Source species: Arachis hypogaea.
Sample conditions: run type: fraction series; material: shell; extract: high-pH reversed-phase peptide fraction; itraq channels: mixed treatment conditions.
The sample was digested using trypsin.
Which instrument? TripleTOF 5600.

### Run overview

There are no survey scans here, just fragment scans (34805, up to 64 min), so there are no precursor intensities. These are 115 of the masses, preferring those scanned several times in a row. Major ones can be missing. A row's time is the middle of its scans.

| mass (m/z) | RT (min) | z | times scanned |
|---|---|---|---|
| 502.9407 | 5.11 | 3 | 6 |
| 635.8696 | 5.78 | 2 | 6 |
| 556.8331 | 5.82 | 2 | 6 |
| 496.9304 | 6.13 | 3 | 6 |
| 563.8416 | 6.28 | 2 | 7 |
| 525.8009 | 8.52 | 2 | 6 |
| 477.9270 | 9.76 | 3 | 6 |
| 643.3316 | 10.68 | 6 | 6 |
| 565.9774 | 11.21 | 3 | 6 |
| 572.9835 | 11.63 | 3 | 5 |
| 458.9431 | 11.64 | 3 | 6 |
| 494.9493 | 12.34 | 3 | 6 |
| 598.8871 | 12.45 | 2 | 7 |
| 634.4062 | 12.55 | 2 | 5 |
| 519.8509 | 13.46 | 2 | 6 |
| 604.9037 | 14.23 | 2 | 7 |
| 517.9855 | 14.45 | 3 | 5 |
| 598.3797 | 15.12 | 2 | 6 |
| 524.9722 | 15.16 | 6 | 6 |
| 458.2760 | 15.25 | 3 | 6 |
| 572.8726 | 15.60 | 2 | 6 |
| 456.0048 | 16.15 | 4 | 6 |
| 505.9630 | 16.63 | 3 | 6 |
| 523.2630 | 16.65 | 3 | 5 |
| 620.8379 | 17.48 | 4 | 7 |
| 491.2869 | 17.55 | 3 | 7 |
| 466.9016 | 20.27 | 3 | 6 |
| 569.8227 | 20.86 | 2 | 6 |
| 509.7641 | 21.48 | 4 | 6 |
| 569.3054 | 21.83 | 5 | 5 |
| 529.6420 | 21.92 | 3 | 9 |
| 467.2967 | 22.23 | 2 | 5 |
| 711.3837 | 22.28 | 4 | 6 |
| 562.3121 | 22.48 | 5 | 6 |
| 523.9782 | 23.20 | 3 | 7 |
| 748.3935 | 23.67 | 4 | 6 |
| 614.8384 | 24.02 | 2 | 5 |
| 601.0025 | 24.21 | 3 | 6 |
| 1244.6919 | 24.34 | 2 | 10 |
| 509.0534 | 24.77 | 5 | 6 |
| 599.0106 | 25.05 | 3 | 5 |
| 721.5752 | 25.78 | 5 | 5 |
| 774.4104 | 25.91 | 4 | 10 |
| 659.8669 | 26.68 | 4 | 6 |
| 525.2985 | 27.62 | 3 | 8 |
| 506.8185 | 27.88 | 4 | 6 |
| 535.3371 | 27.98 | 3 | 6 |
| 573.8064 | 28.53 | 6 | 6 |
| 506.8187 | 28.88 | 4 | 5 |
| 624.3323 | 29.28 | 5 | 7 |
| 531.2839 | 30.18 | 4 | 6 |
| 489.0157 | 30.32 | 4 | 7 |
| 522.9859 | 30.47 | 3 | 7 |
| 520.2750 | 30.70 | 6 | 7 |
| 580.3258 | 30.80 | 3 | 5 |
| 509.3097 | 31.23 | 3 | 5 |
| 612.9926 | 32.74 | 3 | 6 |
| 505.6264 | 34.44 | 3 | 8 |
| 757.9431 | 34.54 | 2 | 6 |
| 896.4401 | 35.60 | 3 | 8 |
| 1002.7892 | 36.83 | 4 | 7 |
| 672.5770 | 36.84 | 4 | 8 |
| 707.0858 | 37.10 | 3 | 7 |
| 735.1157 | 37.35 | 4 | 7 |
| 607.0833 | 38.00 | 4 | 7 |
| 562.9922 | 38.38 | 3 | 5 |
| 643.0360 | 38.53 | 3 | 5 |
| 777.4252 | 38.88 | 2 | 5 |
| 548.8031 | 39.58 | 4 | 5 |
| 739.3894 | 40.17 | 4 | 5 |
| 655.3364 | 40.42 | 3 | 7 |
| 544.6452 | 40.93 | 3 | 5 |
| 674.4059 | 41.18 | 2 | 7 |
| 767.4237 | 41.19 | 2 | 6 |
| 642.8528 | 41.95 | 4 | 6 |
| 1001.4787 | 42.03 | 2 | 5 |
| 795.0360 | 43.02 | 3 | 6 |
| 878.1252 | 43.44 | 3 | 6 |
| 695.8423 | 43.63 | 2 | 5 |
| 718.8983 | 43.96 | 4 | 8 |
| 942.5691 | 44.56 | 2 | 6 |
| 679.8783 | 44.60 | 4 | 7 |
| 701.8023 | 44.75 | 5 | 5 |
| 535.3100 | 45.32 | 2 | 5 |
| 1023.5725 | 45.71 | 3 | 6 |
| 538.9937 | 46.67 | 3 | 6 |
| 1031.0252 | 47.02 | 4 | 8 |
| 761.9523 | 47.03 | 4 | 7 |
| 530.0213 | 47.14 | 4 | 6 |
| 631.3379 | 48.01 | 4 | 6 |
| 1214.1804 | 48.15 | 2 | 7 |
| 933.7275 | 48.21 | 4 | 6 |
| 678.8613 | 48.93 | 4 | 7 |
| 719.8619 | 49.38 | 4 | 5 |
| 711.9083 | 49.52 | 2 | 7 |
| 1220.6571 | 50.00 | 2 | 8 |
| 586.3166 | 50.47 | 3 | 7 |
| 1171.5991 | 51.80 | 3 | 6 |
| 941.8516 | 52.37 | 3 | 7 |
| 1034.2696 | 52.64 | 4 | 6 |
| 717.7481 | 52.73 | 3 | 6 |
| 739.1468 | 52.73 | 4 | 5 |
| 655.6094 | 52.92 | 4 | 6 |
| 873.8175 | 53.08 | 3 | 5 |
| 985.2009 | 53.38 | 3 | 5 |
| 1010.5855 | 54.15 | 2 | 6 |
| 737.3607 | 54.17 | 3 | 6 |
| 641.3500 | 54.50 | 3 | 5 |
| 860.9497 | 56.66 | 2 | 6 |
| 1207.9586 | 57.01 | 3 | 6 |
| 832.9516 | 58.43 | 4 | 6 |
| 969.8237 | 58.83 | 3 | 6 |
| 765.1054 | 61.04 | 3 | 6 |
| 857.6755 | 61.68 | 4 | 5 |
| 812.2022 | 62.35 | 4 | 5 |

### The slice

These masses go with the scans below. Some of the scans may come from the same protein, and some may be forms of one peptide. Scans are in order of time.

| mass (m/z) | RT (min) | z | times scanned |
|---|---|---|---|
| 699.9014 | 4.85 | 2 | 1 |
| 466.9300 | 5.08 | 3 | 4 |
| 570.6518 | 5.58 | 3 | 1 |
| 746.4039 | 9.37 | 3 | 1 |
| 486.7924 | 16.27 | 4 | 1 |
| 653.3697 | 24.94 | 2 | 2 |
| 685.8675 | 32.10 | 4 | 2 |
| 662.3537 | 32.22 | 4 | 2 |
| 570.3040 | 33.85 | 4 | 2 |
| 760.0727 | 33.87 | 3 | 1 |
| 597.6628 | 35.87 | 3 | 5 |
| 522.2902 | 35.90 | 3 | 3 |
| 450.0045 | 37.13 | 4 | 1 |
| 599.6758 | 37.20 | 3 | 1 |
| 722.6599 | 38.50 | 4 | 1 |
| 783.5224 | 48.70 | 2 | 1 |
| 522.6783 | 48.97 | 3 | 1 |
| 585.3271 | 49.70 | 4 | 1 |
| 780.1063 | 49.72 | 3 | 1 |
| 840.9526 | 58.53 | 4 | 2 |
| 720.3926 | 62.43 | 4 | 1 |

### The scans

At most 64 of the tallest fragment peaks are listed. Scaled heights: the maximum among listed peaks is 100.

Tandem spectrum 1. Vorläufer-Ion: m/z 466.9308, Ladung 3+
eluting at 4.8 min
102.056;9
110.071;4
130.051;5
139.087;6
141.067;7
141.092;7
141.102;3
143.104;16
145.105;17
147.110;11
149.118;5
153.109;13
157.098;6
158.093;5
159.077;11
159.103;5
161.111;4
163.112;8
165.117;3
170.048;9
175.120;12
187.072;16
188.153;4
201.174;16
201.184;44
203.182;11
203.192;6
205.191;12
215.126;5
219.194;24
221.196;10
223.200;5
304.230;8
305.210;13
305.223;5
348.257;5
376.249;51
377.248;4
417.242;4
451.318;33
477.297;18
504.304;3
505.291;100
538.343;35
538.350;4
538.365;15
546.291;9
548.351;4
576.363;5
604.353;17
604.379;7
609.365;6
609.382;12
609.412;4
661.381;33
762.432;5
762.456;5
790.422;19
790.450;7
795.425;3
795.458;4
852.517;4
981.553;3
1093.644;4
Peak annotations:
m/z 451.318: y1 +K[iTRAQ8plex]
m/z 538.350: y2 +S
m/z 609.382: y3 +A
m/z 795.458: y5 +GE
m/z 376.249: b1 +[iTRAQ8plex]-A
m/z 505.291: b2 +E
m/z 661.381: b4 +VG
m/z 790.422: b5 +E
m/z 348.257: a1
m/z 477.297: a2
m/z 576.363: a3
m/z 762.432: a5
m/z 102.056: imm. E
m/z 305.210: intact tag
Interpretation: [iTRAQ8plex]-AEVGEASK[iTRAQ8plex]
Confidence: very high
Next best: n/a
From: Complex III subunit II (Ahy_B03g066122, A0A445A372)

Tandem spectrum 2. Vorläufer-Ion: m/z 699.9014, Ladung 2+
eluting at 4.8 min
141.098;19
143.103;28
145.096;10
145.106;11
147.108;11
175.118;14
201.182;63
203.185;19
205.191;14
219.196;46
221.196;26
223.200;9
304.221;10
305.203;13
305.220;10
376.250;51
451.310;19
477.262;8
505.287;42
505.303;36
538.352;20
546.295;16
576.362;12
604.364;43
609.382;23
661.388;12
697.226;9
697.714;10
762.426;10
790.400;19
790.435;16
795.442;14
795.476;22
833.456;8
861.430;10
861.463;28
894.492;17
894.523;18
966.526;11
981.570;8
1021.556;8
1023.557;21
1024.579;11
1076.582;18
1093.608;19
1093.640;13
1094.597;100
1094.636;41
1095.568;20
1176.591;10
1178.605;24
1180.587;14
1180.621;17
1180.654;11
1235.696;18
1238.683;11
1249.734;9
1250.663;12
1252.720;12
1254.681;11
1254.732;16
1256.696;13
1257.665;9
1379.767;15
The same neutral mass as scan 1, at another charge and at about the same time. The peaks in common include that scan's b1, b2, b4, b5, y1, y2, y3 and y5.
Peak annotations:
m/z 451.310: y1 +K[iTRAQ8plex]
m/z 538.352: y2 +S
m/z 609.382: y3 +A
m/z 795.442: y5 +GE
m/z 894.523: y6 +V
m/z 1023.557: y7 +E
m/z 376.250: b1 +[iTRAQ8plex]-A
m/z 505.287: b2 +E
m/z 604.364: b3 +V
m/z 661.388: b4 +G
m/z 790.435: b5 +E
m/z 861.463: b6 +A
m/z 576.362: a3
m/z 762.426: a5
Interpretation: [iTRAQ8plex]-AEVGEASK[iTRAQ8plex]
Confidence: very high
Next best: n/a
From: Complex III subunit II (Ahy_B03g066122, A0A445A372)

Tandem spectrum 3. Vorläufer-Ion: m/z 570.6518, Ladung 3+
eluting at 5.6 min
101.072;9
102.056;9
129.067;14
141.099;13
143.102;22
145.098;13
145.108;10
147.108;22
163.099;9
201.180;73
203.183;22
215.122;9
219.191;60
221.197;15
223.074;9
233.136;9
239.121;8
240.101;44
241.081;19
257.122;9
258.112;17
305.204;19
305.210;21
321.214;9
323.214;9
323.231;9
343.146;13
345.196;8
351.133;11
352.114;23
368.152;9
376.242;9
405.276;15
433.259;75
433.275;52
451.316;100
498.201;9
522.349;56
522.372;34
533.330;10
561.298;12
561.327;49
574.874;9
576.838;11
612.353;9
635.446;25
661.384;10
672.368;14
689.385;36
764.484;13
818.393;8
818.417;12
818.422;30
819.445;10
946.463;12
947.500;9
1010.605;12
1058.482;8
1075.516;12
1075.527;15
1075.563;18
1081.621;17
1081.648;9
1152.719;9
Peak annotations:
m/z 451.316: y1 +K[iTRAQ8plex]
m/z 522.349: y2 +A
m/z 635.446: y3 +L
m/z 764.484: y4 +E
m/z 433.275: b1 +[iTRAQ8plex]-Q
m/z 561.327: b2 +Q
m/z 689.385: b3 +Q
m/z 818.422: b4 +E
m/z 1075.527: b6 +QE
m/z 672.368: b3-NH3
m/z 405.276: a1
m/z 533.330: a2
m/z 661.384: a3
m/z 101.072: imm. Q
m/z 102.056: imm. E
m/z 305.210: intact tag
Interpretation: [iTRAQ8plex]-QQQEQELAK[iTRAQ8plex]
Confidence: very high
Next best: n/a
From: PCI domain-containing protein (Ahy_A07g034732, A0A445CCK0)

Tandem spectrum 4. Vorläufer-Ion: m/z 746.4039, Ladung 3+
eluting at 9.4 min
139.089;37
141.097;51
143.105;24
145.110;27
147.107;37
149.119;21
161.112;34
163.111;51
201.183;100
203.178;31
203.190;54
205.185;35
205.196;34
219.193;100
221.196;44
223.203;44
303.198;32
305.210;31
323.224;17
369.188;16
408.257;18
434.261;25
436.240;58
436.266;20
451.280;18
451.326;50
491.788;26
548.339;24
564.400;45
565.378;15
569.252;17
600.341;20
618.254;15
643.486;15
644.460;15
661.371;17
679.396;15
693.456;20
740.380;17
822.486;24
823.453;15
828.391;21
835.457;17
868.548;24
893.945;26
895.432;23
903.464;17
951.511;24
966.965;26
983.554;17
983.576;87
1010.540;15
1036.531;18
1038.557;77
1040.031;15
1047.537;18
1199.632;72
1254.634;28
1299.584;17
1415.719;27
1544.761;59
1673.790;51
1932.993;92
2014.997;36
Peak annotations:
m/z 451.326: y1 +K[iTRAQ8plex]
m/z 564.400: y2 +L
m/z 822.486: y4 +EE
m/z 1038.557: y6 +SE
m/z 1254.634: y8 +TD
m/z 868.548: b2 +[iTRAQ8plex]-MK[iTRAQ8plex]
m/z 983.576: b3 +D
m/z 1199.632: b5 +TD
m/z 1415.719: b7 +SE
m/z 1544.761: b8 +E
m/z 1673.790: b9 +E
m/z 893.945: b10++ +L
m/z 828.391: b9-H2O++
m/z 408.257: a1
m/z 305.210: intact tag
Interpretation: [iTRAQ8plex]-MK[iTRAQ8plex]DTDSEEELK[iTRAQ8plex]
Confidence: very high
Next best: n/a
From: Calmodulin (CAM, U5Y4L6)

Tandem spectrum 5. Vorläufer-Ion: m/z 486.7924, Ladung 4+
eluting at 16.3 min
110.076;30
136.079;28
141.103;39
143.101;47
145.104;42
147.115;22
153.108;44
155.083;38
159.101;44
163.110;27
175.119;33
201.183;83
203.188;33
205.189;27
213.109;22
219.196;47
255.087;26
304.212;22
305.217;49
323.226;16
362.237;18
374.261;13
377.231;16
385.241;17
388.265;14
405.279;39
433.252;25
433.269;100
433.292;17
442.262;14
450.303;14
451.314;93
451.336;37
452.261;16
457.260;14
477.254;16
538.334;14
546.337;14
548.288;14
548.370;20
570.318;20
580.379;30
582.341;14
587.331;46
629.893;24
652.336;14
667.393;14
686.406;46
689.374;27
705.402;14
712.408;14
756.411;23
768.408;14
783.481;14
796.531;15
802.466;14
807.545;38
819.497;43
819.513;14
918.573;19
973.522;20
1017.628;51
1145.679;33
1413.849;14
Peak annotations:
m/z 451.314: y1 +K[iTRAQ8plex]
m/z 304.212: y2++ +R
m/z 819.497: y4 +PD
m/z 918.573: y5 +V
m/z 1017.628: y6 +V
m/z 1145.679: y7 +Q
m/z 629.893: y8++ +L
m/z 433.269: b1 +[iTRAQ8plex]-Q
m/z 587.331: b3 +PG
m/z 686.406: b4 +V
m/z 802.466: y4-NH3
m/z 570.318: b3-NH3
m/z 405.279: a1
Interpretation: [iTRAQ8plex]-QPGVLQVVPDRK[iTRAQ8plex]
Confidence: very high
Next best: n/a
From: Inhibitor I9 domain-containing protein (Ahy_B02g060016, A0A445AHU6)

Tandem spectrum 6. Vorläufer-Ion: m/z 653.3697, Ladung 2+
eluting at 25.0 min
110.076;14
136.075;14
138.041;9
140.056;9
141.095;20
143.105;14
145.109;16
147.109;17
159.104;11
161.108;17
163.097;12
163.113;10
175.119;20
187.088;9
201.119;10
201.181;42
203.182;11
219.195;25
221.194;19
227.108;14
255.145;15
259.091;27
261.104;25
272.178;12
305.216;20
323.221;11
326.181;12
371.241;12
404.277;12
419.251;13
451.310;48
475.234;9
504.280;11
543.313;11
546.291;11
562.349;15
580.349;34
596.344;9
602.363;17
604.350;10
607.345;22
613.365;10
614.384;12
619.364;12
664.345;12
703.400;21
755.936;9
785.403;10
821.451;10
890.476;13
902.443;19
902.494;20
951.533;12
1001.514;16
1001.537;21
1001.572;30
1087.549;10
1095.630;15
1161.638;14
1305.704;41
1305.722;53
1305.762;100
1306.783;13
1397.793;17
Peak annotations:
m/z 175.119: y1 +R
m/z 371.241: y3 +VP
m/z 613.365: y5 +IE
m/z 404.277: b1 +[iTRAQ8plex]-V
m/z 562.349: b3 +GT
m/z 255.145: y2-NH3
m/z 596.344: y5-NH3
Interpretation: [iTRAQ8plex]-VGTMIEVPR
Confidence: high
Next best: n/a
From: pyruvate, phosphate dikinase (Ahy_B01g055796, A0A445AX59)

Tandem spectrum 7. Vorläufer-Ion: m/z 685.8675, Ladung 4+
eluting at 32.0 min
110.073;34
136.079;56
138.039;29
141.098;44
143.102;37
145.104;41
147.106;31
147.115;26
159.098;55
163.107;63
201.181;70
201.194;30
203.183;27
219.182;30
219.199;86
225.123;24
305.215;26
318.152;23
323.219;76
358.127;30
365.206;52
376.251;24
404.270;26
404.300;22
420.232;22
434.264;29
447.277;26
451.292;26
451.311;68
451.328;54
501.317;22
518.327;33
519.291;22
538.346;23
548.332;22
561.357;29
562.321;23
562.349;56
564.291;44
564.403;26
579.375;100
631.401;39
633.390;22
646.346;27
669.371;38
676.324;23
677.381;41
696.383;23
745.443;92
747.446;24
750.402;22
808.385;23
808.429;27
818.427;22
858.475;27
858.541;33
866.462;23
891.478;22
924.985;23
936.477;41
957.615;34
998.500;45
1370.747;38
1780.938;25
Peak annotations:
m/z 451.311: y1 +K[iTRAQ8plex]
m/z 420.232: b1 +[iTRAQ8plex]-D
m/z 564.291: b3 +GS
m/z 677.381: b4 +I
m/z 808.429: b5 +M
m/z 936.477: b6 +Q
m/z 562.349: y2-H2O
m/z 1370.747: parent++
Interpretation: [iTRAQ8plex]-DGSIMQWDVSTGK[iTRAQ8plex]FEK[iTRAQ8plex]
Confidence: high
Next best: n/a
From: Uncharacterized protein (Ahy_A04g020860, A0A445DJ09)

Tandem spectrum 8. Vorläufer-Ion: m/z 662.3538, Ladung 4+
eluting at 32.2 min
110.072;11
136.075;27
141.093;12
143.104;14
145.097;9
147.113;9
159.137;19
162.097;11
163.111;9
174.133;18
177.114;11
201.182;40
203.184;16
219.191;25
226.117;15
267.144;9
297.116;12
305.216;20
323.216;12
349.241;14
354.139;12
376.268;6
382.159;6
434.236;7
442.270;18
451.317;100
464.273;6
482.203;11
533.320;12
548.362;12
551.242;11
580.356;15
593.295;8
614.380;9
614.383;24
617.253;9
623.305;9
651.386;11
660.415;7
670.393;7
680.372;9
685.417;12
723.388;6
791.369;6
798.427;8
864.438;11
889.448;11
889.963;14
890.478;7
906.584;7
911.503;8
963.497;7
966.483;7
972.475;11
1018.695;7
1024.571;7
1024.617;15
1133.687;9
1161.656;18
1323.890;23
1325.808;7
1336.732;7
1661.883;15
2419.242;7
Peak annotations:
m/z 451.317: y1 +K[iTRAQ8plex]
m/z 614.383: y2 +Y
m/z 685.417: y3 +A
m/z 442.270: b1 +[iTRAQ8plex]-H
m/z 670.393: b3 +LD
m/z 798.427: b4 +Q
m/z 1024.617: b6 +LL
m/z 1161.656: b7 +H
m/z 889.448: b12++
m/z 617.253: int. PQFED
m/z 110.072: imm. H
m/z 136.075: imm. Y
Interpretation: [iTRAQ8plex]-HLDQLLHPQFEDPSAYK[iTRAQ8plex]
Confidence: very high
Next best: n/a
From: pyruvate, phosphate dikinase (Ahy_B01g055796, A0A445AX59)

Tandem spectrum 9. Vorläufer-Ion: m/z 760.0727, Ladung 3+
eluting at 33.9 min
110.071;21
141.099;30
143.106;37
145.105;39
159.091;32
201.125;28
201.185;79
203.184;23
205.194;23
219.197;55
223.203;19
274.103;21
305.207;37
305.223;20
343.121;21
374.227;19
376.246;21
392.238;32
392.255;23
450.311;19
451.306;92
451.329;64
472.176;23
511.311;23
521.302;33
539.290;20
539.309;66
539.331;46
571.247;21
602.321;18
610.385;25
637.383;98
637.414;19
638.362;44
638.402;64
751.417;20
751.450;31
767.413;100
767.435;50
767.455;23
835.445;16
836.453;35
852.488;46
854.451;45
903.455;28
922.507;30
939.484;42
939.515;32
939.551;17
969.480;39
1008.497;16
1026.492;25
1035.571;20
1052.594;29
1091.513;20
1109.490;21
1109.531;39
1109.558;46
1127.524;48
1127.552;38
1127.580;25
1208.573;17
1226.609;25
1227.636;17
Peak annotations:
m/z 637.383: y2 +WK[iTRAQ8plex]
m/z 751.450: y3 +N
m/z 852.488: y4 +T
m/z 939.515: y5 +S
m/z 1052.594: y6 +L
m/z 392.238: b1 +[iTRAQ8plex]-S
m/z 539.309: b2 +F
m/z 767.413: b4 +VE
m/z 854.451: b5 +S
m/z 969.480: b6 +N[Deamidated]
m/z 1026.492: b7 +G
m/z 1127.552: b8 +T
m/z 1226.609: b9 +V
m/z 835.445: y4-NH3
m/z 922.507: y5-NH3
m/z 1035.571: y6-NH3
m/z 521.302: b2-H2O
m/z 836.453: b5-H2O
m/z 1008.497: b7-H2O
m/z 1109.531: b8-H2O
m/z 511.311: a2
m/z 610.385: a3
m/z 274.103: int. N[Deamidated]GT
m/z 159.091: imm. W
Interpretation: [iTRAQ8plex]-SFVESN[Deamidated]GTVLSTNWK[iTRAQ8plex]
Confidence: very high
Next best: n/a
From: Protein SGT1 homolog (Ahy_B05g073887, A0A444YXB6)

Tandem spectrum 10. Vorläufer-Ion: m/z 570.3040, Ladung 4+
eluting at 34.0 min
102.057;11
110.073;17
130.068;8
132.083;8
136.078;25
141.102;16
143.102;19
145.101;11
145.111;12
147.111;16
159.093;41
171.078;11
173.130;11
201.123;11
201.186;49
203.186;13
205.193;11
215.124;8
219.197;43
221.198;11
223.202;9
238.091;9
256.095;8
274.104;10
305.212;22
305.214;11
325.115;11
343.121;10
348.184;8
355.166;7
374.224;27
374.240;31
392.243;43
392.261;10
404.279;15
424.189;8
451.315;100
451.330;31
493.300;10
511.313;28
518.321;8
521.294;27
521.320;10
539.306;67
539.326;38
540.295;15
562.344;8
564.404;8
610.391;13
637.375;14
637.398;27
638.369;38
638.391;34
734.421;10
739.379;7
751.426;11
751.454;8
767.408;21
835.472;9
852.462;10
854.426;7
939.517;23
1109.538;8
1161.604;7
The same neutral mass as scan 9, at another charge and at about the same time. Recurring here: that scan's b1, b2, y2, y3 and y5.
Peak annotations:
m/z 451.315: y1 +K[iTRAQ8plex]
m/z 637.398: y2 +W
m/z 751.454: y3 +N
m/z 939.517: y5 +ST
m/z 392.243: b1 +[iTRAQ8plex]-S
m/z 539.306: b2 +F
m/z 638.391: b3 +V
m/z 734.421: y3-NH3
m/z 835.472: y4-NH3
m/z 521.294: b2-H2O
m/z 1109.538: b8-H2O
m/z 511.313: a2
m/z 610.391: a3
m/z 274.104: int. N[Deamidated]GT
m/z 159.093: imm. W
m/z 305.212: intact tag
Interpretation: [iTRAQ8plex]-SFVESN[Deamidated]GTVLSTNWK[iTRAQ8plex]
Confidence: high
Next best: n/a
From: Protein SGT1 homolog (Ahy_B05g073887, A0A444YXB6)

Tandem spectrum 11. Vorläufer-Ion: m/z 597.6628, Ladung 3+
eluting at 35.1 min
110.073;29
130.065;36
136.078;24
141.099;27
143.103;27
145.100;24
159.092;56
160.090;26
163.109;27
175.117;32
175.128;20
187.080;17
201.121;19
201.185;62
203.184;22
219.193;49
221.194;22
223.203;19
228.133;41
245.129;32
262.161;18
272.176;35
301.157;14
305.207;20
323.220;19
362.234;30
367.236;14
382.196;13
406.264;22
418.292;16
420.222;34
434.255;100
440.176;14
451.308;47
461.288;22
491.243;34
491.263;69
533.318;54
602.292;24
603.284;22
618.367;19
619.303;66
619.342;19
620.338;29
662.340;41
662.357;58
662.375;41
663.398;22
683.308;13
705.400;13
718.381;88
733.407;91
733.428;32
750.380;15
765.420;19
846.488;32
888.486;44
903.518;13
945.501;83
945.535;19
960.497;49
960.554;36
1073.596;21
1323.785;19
Peak annotations:
m/z 175.117: y1 +R
m/z 420.222: y4 +SAS
m/z 491.263: y5 +A
m/z 718.381: y7 +VQ
m/z 888.486: y9 +GI
m/z 945.501: y10 +G
m/z 434.255: b1 +[iTRAQ8plex]-E
m/z 533.318: b2 +V
m/z 662.375: b3 +E
m/z 733.407: b4 +A
m/z 846.488: b5 +I
m/z 903.518: b6 +G
m/z 1073.596: b8 +GI
m/z 245.129: y2-NH3
m/z 602.292: y6-NH3
m/z 301.157: y6-H2O++
m/z 406.264: a1
m/z 228.133: int. IGG
Interpretation: [iTRAQ8plex]-EVEAIGGIVQASASR
Confidence: very high
Next best: n/a
From: Complex III subunit II (Ahy_B03g066122, A0A445A372)

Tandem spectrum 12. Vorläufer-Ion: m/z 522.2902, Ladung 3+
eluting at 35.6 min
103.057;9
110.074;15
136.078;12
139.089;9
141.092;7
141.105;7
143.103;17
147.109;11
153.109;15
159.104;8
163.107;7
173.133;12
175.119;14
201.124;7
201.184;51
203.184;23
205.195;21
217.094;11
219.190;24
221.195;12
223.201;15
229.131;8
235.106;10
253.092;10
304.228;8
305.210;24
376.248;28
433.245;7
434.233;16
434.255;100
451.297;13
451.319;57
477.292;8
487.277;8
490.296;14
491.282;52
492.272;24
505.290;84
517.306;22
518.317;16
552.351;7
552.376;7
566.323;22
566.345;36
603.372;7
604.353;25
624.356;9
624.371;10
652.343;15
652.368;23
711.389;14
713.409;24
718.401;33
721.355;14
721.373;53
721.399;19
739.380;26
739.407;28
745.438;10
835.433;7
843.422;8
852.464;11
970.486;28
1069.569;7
Peak annotations:
m/z 451.319: y1 +K[iTRAQ8plex]
m/z 566.345: y2 +D
m/z 713.409: y3 +F
m/z 566.323: y7++
m/z 434.255: b1 +[iTRAQ8plex]-E
m/z 505.290: b2 +A
m/z 652.368: b3 +F
m/z 739.380: b4 +S
m/z 852.464: b5 +L
m/z 487.277: b2-H2O
m/z 721.373: b4-H2O
m/z 477.292: a2
m/z 624.371: a3
m/z 305.210: intact tag
Interpretation: [iTRAQ8plex]-EAFSLFDK[iTRAQ8plex]
Confidence: high
Next best: n/a
From: Calmodulin (CAM, U5Y4L6)

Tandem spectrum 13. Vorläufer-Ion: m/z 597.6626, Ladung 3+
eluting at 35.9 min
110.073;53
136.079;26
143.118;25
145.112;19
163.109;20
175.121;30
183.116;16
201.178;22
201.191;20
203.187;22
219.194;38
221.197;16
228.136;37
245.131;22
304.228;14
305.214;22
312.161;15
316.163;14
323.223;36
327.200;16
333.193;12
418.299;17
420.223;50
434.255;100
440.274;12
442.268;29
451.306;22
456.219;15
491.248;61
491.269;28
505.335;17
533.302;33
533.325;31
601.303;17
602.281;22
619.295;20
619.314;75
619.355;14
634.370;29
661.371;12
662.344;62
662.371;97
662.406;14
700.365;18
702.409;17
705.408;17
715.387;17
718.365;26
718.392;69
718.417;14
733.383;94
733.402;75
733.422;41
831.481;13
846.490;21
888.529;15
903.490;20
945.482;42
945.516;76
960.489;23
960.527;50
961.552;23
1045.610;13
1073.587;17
Same precursor as scan 11. The peaks in common include that scan's b2, b3, b4, b5, y1, y4, y7 and y10.
Peak annotations:
m/z 175.121: y1 +R
m/z 333.193: y3 +AS
m/z 420.223: y4 +S
m/z 491.248: y5 +A
m/z 619.314: y6 +Q
m/z 718.392: y7 +V
m/z 831.481: y8 +I
m/z 945.516: y10 +GG
m/z 434.255: b1 +[iTRAQ8plex]-E
m/z 533.325: b2 +V
m/z 662.371: b3 +E
m/z 733.402: b4 +A
m/z 846.490: b5 +I
m/z 960.527: b7 +GG
m/z 316.163: y3-NH3
m/z 601.303: y6-H2O
m/z 602.281: y6-NH3
m/z 700.365: y7-H2O
m/z 715.387: b4-H2O
m/z 505.335: a2
m/z 634.370: a3
m/z 705.408: a4
m/z 228.136: int. VQ
m/z 305.214: intact tag
Interpretation: [iTRAQ8plex]-EVEAIGGIVQASASR
Confidence: very high
Next best: n/a
From: Complex III subunit II (Ahy_B03g066122, A0A445A372)

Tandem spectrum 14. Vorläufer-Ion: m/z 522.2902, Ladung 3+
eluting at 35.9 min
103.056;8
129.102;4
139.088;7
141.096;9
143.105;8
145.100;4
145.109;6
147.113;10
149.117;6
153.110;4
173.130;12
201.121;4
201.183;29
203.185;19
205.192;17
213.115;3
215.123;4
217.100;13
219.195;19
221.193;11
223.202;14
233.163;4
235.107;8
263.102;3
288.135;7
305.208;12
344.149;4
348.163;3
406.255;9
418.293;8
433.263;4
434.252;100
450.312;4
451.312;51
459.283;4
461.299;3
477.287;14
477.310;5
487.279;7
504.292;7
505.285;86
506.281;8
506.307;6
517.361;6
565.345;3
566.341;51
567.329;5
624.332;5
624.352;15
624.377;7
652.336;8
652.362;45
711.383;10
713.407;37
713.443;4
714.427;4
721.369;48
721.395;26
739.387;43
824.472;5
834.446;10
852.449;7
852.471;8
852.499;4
Same precursor as scan 12 and at about the same time. Shared peaks include scan 12's b1, b2, b3, b4, b5, y1, y2 and y3.
Peak annotations:
m/z 451.312: y1 +K[iTRAQ8plex]
m/z 566.341: y2 +D
m/z 713.407: y3 +F
m/z 434.252: b1 +[iTRAQ8plex]-E
m/z 505.285: b2 +A
m/z 652.362: b3 +F
m/z 739.387: b4 +S
m/z 852.471: b5 +L
m/z 487.279: b2-H2O
m/z 721.369: b4-H2O
m/z 406.255: a1
m/z 824.472: a5
m/z 201.121: int. SL
m/z 235.107: int. FS
m/z 263.102: int. FD
m/z 305.208: intact tag
Interpretation: [iTRAQ8plex]-EAFSLFDK[iTRAQ8plex]
Confidence: high
Next best: n/a
From: Calmodulin (CAM, U5Y4L6)

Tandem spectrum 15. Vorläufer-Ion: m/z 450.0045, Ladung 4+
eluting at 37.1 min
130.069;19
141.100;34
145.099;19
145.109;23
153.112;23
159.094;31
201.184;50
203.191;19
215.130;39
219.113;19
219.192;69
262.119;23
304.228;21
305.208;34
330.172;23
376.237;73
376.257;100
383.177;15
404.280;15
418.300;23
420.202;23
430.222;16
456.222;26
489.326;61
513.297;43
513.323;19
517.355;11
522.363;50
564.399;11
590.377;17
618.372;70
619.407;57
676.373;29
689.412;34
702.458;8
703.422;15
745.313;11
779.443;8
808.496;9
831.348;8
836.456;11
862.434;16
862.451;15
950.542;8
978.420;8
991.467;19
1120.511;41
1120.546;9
Peak annotations:
m/z 522.363: y2 +AK[iTRAQ8plex]
m/z 619.407: y3 +P
m/z 376.257: b1 +[iTRAQ8plex]-A
m/z 489.326: b2 +L
m/z 618.372: b3 +E
m/z 689.412: b4 +A
m/z 950.542: b6 +FN
m/z 590.377: a3
Interpretation: [iTRAQ8plex]-ALEAFNLDPAK[iTRAQ8plex]
Confidence: very high
Next best: n/a
From: Serine hydroxymethyltransferase (Ahy_B07g086518, A0A444Y9V9)

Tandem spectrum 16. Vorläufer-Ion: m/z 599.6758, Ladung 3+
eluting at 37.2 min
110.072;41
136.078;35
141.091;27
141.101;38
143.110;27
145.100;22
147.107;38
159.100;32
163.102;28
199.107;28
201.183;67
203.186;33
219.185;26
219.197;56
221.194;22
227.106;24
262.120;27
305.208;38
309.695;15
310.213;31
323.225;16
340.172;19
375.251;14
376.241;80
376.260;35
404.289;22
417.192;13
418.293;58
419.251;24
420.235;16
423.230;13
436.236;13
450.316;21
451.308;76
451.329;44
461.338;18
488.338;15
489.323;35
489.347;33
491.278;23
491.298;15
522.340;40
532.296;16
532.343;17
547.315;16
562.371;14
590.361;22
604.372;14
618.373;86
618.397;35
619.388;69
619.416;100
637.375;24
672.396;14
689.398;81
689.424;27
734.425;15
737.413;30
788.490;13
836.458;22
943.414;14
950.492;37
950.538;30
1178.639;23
The same neutral mass as scan 15, at another charge and at about the same time. The peaks in common include that scan's b1, b3, b4, b6 and y3.
Peak annotations:
m/z 451.329: y1 +K[iTRAQ8plex]
m/z 619.416: y3 +PA
m/z 310.213: y3++
m/z 376.260: b1 +[iTRAQ8plex]-A
m/z 489.347: b2 +L
m/z 618.373: b3 +E
m/z 689.424: b4 +A
m/z 950.538: b6 +FN
m/z 1178.639: b8 +LD
m/z 461.338: a2
Interpretation: [iTRAQ8plex]-ALEAFNLDPAK[iTRAQ8plex]
Confidence: very high
Next best: n/a
From: Serine hydroxymethyltransferase (Ahy_B07g086518, A0A444Y9V9)

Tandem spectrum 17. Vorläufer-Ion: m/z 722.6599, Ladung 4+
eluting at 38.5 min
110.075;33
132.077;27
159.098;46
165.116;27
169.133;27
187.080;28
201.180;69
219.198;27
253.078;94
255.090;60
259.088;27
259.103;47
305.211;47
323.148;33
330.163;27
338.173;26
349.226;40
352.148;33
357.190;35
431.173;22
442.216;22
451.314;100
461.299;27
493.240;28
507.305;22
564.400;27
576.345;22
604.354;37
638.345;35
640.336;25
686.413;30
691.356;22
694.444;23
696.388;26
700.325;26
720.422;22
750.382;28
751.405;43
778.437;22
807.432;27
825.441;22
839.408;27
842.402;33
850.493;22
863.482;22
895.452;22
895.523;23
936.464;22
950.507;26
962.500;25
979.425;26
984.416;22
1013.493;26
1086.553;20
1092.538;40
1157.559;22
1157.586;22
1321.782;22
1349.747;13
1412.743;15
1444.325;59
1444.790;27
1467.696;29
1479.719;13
Peak annotations: nothing assigned
Interpretation: unknown

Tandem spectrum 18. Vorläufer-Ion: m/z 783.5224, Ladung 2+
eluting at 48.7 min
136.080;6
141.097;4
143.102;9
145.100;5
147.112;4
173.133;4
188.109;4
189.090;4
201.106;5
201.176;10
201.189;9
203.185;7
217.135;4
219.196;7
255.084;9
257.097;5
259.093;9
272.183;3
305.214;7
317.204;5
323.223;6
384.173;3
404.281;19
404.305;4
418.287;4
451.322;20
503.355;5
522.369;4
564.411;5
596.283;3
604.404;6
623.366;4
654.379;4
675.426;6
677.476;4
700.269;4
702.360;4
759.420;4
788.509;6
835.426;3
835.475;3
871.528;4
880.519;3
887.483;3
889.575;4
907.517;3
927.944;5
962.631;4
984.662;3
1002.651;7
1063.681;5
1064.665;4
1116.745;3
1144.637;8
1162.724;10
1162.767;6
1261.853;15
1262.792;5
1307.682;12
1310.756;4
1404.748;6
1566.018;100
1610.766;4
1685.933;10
Peak annotations:
m/z 451.322: y1 +K[iTRAQ8plex]
m/z 564.411: y2 +L
m/z 677.476: y3 +L
m/z 1162.767: y8
m/z 404.281: b1 +[iTRAQ8plex]-V
m/z 503.355: b2 +V
m/z 604.404: b3 +T
m/z 675.426: b4 +A
m/z 788.509: b5 +L
m/z 889.575: b6 +T
m/z 1002.651: b7 +L
m/z 305.214: intact tag
Interpretation: [iTRAQ8plex]-VVTALTLLK[iTRAQ8plex]
Confidence: very high
Next best: n/a
From: proteasome endopeptidase complex (Ahy_A05g023278, A0A445D336)

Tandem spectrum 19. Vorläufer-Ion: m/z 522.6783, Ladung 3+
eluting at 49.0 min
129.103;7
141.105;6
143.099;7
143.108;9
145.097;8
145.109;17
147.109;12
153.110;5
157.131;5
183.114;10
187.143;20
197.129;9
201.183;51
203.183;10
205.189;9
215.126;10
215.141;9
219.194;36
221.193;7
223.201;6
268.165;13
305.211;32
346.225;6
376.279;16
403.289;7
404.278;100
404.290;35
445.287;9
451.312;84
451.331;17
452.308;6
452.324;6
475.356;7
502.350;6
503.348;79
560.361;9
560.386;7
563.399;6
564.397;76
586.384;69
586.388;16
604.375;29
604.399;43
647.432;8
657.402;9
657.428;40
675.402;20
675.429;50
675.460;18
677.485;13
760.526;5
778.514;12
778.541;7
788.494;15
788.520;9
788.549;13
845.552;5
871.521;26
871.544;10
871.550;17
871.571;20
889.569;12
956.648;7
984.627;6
The same neutral mass as scan 18, at another charge and at about the same time. The peaks in common include that scan's b1, b2, b3, b4, b5, b6, y1 and y3.
Peak annotations:
m/z 451.312: y1 +K[iTRAQ8plex]
m/z 564.397: y2 +L
m/z 677.485: y3 +L
m/z 778.541: y4 +T
m/z 404.278: b1 +[iTRAQ8plex]-V
m/z 503.348: b2 +V
m/z 604.399: b3 +T
m/z 675.429: b4 +A
m/z 788.520: b5 +L
m/z 889.569: b6 +T
m/z 760.526: y4-H2O
m/z 586.388: b3-H2O
m/z 657.428: b4-H2O
m/z 871.550: b6-H2O
m/z 984.627: b7-H2O
m/z 376.279: a1
m/z 475.356: a2
m/z 305.211: intact tag
Interpretation: [iTRAQ8plex]-VVTALTLLK[iTRAQ8plex]
Confidence: very high
Next best: n/a
From: proteasome endopeptidase complex (Ahy_A05g023278, A0A445D336)

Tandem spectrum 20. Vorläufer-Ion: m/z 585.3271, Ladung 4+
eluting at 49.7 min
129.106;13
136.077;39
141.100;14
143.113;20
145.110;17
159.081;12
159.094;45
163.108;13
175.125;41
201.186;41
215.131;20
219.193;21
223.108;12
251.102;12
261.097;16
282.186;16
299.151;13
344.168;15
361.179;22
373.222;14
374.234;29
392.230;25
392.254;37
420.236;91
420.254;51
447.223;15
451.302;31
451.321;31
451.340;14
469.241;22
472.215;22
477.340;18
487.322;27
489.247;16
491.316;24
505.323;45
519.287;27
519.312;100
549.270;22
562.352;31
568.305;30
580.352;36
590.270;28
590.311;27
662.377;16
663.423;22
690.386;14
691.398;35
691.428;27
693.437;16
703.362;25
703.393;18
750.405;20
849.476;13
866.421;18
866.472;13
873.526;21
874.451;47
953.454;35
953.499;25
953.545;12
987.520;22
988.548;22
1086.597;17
Peak annotations:
m/z 451.321: y1 +K[iTRAQ8plex]
m/z 580.352: y2 +E
m/z 693.437: y3 +L
m/z 953.545: y5 +ME
m/z 420.236: b1 +[iTRAQ8plex]-D
m/z 519.312: b2 +V
m/z 874.451: b7
m/z 987.520: b8 +L
m/z 1086.597: b9 +V
m/z 562.352: y2-H2O
m/z 491.316: a2
Interpretation: [iTRAQ8plex]-DVPGSGGLVLSVMELEK[iTRAQ8plex]
Confidence: very high
Next best: n/a
From: Uncharacterized protein (Ahy_B03g066699, A0A445A4Y2)

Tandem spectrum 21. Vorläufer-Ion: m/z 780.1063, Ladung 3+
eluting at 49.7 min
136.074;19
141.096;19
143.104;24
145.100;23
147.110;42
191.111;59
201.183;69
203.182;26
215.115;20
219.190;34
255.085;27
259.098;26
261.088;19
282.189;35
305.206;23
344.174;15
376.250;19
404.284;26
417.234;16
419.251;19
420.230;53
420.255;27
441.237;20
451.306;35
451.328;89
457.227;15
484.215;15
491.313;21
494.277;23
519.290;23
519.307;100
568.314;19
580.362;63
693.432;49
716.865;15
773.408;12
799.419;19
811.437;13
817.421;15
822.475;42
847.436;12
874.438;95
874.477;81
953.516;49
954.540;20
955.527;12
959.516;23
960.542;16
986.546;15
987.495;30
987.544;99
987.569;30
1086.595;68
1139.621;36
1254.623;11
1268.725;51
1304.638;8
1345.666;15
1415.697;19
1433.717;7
The same neutral mass as scan 20, at another charge and at about the same time. Recurring here: that scan's b1, b2, b7, b9, y2 and y3.
Peak annotations:
m/z 451.306: y1 +K[iTRAQ8plex]
m/z 580.362: y2 +E
m/z 693.432: y3 +L
m/z 822.475: y4 +E
m/z 953.516: y5 +M
m/z 1139.621: y7 +SV
m/z 420.230: b1 +[iTRAQ8plex]-D
m/z 519.307: b2 +V
m/z 817.421: b6
m/z 874.438: b7 +G
m/z 987.544: b8 +L
m/z 1086.595: b9 +V
m/z 799.419: b6-H2O
m/z 1268.725: b11-H2O
m/z 491.313: a2
m/z 259.098: int. GSGG
m/z 305.206: intact tag
Interpretation: [iTRAQ8plex]-DVPGSGGLVLSVMELEK[iTRAQ8plex]
Confidence: very high
Next best: n/a
From: Uncharacterized protein (Ahy_B03g066699, A0A445A4Y2)

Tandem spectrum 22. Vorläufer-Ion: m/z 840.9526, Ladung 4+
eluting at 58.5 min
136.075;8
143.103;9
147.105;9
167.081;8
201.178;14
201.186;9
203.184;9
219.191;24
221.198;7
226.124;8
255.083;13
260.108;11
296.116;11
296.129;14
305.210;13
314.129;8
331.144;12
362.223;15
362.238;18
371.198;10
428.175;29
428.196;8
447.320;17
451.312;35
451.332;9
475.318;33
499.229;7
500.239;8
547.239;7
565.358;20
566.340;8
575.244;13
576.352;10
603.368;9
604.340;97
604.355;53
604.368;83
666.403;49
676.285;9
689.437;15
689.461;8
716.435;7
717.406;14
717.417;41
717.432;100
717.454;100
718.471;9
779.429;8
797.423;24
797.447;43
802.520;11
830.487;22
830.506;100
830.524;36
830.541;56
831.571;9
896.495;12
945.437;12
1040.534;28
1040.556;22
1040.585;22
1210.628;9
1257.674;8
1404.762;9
Peak annotations:
m/z 451.312: y1 +K[iTRAQ8plex]
m/z 565.358: y2 +N
m/z 666.403: y3 +T
m/z 797.447: y4 +M
m/z 1040.585: y7 +GSV
m/z 362.238: b1 +[iTRAQ8plex]-G
m/z 475.318: b2 +L
m/z 604.355: b3 +E
m/z 717.454: b4 +L
m/z 830.524: b5 +I
m/z 1404.762: b10
m/z 779.429: y4-H2O
m/z 447.320: a2
m/z 331.144: int. MQA
m/z 428.175: int. PSEN
m/z 575.244: int. PSENF
m/z 305.210: intact tag
Interpretation: [iTRAQ8plex]-GLELIPSENFTSLSVMQAVGSVMTNK[iTRAQ8plex]
Confidence: high
Next best: n/a
From: Serine hydroxymethyltransferase (Ahy_B07g086518, A0A444Y9V9)

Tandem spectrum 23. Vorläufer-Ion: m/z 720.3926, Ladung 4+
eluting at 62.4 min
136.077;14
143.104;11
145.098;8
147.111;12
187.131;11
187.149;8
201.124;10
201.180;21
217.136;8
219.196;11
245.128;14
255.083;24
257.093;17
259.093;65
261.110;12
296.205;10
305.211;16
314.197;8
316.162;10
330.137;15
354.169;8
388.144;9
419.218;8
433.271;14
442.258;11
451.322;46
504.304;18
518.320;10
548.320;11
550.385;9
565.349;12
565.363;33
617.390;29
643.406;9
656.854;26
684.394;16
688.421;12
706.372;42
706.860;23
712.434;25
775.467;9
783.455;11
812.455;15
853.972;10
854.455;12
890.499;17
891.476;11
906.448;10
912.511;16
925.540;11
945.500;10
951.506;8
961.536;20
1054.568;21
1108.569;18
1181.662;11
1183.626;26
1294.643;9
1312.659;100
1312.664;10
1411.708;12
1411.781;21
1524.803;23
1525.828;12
Peak annotations:
m/z 451.322: y1 +K[iTRAQ8plex]
m/z 565.363: y2 +N
m/z 712.434: y3 +F
m/z 783.455: y4 +A
m/z 912.511: y5 +E
m/z 684.394: b3 +[iTRAQ8plex]-HLE
m/z 812.455: b4 +Q
m/z 925.540: b5 +L
m/z 1054.568: b6 +E
m/z 1183.626: b7 +E
m/z 1312.664: b8 +E
m/z 706.372: b9++ +V
m/z 1524.803: b10 +L
m/z 1294.643: b8-H2O
m/z 853.972: b12-H2O++
m/z 854.455: b12-NH3++
m/z 305.211: intact tag
Interpretation: [iTRAQ8plex]-HLEQLEEEVLVTLEEAFNK[iTRAQ8plex]
Confidence: very high
Next best: n/a
From: glutathione transferase (Ahy_B05g077978, A0A444Z614)

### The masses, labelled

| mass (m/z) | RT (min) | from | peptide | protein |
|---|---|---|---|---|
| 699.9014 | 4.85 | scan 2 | [iTRAQ8plex]-AEVGEASK[iTRAQ8plex] | Complex III subunit II (A0A445A372) |
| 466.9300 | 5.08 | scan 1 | [iTRAQ8plex]-AEVGEASK[iTRAQ8plex] | Complex III subunit II (A0A445A372) |
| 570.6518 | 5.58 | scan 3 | [iTRAQ8plex]-QQQEQELAK[iTRAQ8plex] | PCI domain-containing protein (A0A445CCK0) |
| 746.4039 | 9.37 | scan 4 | [iTRAQ8plex]-MK[iTRAQ8plex]DTDSEEELK[iTRAQ8plex] | CAM |
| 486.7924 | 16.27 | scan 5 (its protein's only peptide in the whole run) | [iTRAQ8plex]-QPGVLQVVPDRK[iTRAQ8plex] | Inhibitor I9 domain-containing protein (A0A445AHU6) (rests on one peptide) |
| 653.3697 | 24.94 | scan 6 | [iTRAQ8plex]-VGTMIEVPR | pyruvate, phosphate dikinase (A0A445AX59) |
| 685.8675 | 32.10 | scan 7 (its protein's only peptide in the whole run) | [iTRAQ8plex]-DGSIMQWDVSTGK[iTRAQ8plex]FEK[iTRAQ8plex] | Uncharacterized protein (A0A445DJ09) (rests on one peptide) |
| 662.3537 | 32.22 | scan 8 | [iTRAQ8plex]-HLDQLLHPQFEDPSAYK[iTRAQ8plex] | pyruvate, phosphate dikinase (A0A445AX59) |
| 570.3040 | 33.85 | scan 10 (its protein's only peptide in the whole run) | [iTRAQ8plex]-SFVESN[Deamidated]GTVLSTNWK[iTRAQ8plex] | Protein SGT1 homolog (A0A444YXB6) (rests on one peptide) |
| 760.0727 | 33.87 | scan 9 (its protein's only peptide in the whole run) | [iTRAQ8plex]-SFVESN[Deamidated]GTVLSTNWK[iTRAQ8plex] | Protein SGT1 homolog (A0A444YXB6) (rests on one peptide) |
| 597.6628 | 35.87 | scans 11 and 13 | [iTRAQ8plex]-EVEAIGGIVQASASR | Complex III subunit II (A0A445A372) |
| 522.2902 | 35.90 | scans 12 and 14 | [iTRAQ8plex]-EAFSLFDK[iTRAQ8plex] | CAM |
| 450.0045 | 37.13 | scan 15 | [iTRAQ8plex]-ALEAFNLDPAK[iTRAQ8plex] | Serine hydroxymethyltransferase (A0A444Y9V9) |
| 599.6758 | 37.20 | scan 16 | [iTRAQ8plex]-ALEAFNLDPAK[iTRAQ8plex] | Serine hydroxymethyltransferase (A0A444Y9V9) |
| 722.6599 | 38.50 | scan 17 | no label | - |
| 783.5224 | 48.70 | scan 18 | [iTRAQ8plex]-VVTALTLLK[iTRAQ8plex] | proteasome endopeptidase complex (A0A445D336) |
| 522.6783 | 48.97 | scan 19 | [iTRAQ8plex]-VVTALTLLK[iTRAQ8plex] | proteasome endopeptidase complex (A0A445D336) |
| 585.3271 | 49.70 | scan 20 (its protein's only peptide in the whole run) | [iTRAQ8plex]-DVPGSGGLVLSVMELEK[iTRAQ8plex] | Uncharacterized protein (A0A445A4Y2) (rests on one peptide) |
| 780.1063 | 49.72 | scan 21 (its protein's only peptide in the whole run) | [iTRAQ8plex]-DVPGSGGLVLSVMELEK[iTRAQ8plex] | Uncharacterized protein (A0A445A4Y2) (rests on one peptide) |
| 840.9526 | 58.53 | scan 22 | [iTRAQ8plex]-GLELIPSENFTSLSVMQAVGSVMTNK[iTRAQ8plex] | Serine hydroxymethyltransferase (A0A444Y9V9) |
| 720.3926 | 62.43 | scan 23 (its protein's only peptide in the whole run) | [iTRAQ8plex]-HLEQLEEEVLVTLEEAFNK[iTRAQ8plex] | glutathione transferase (A0A444Z614) (rests on one peptide) |

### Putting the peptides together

- Scans 1, 2, 11 and 13: 2 peptides of Complex III subunit II (Ahy_B03g066122, A0A445A372). These scans cover residues 144-158 and 202-209 of its 509 residues.
- Scans 4, 12 and 14: 2 peptides of Calmodulin (CAM, U5Y4L6). These scans cover residues 15-22 and 77-87 of its 149 residues.
- Scans 6 and 8: 2 peptides of pyruvate, phosphate dikinase (Ahy_B01g055796, A0A445AX59). These scans cover residues 454-470 and 816-824 of its 1152 residues.
- Scans 15, 16 and 22: 2 peptides of Serine hydroxymethyltransferase (Ahy_B07g086518, A0A444Y9V9). These scans cover residues 67-92 and 120-130 of its 530 residues.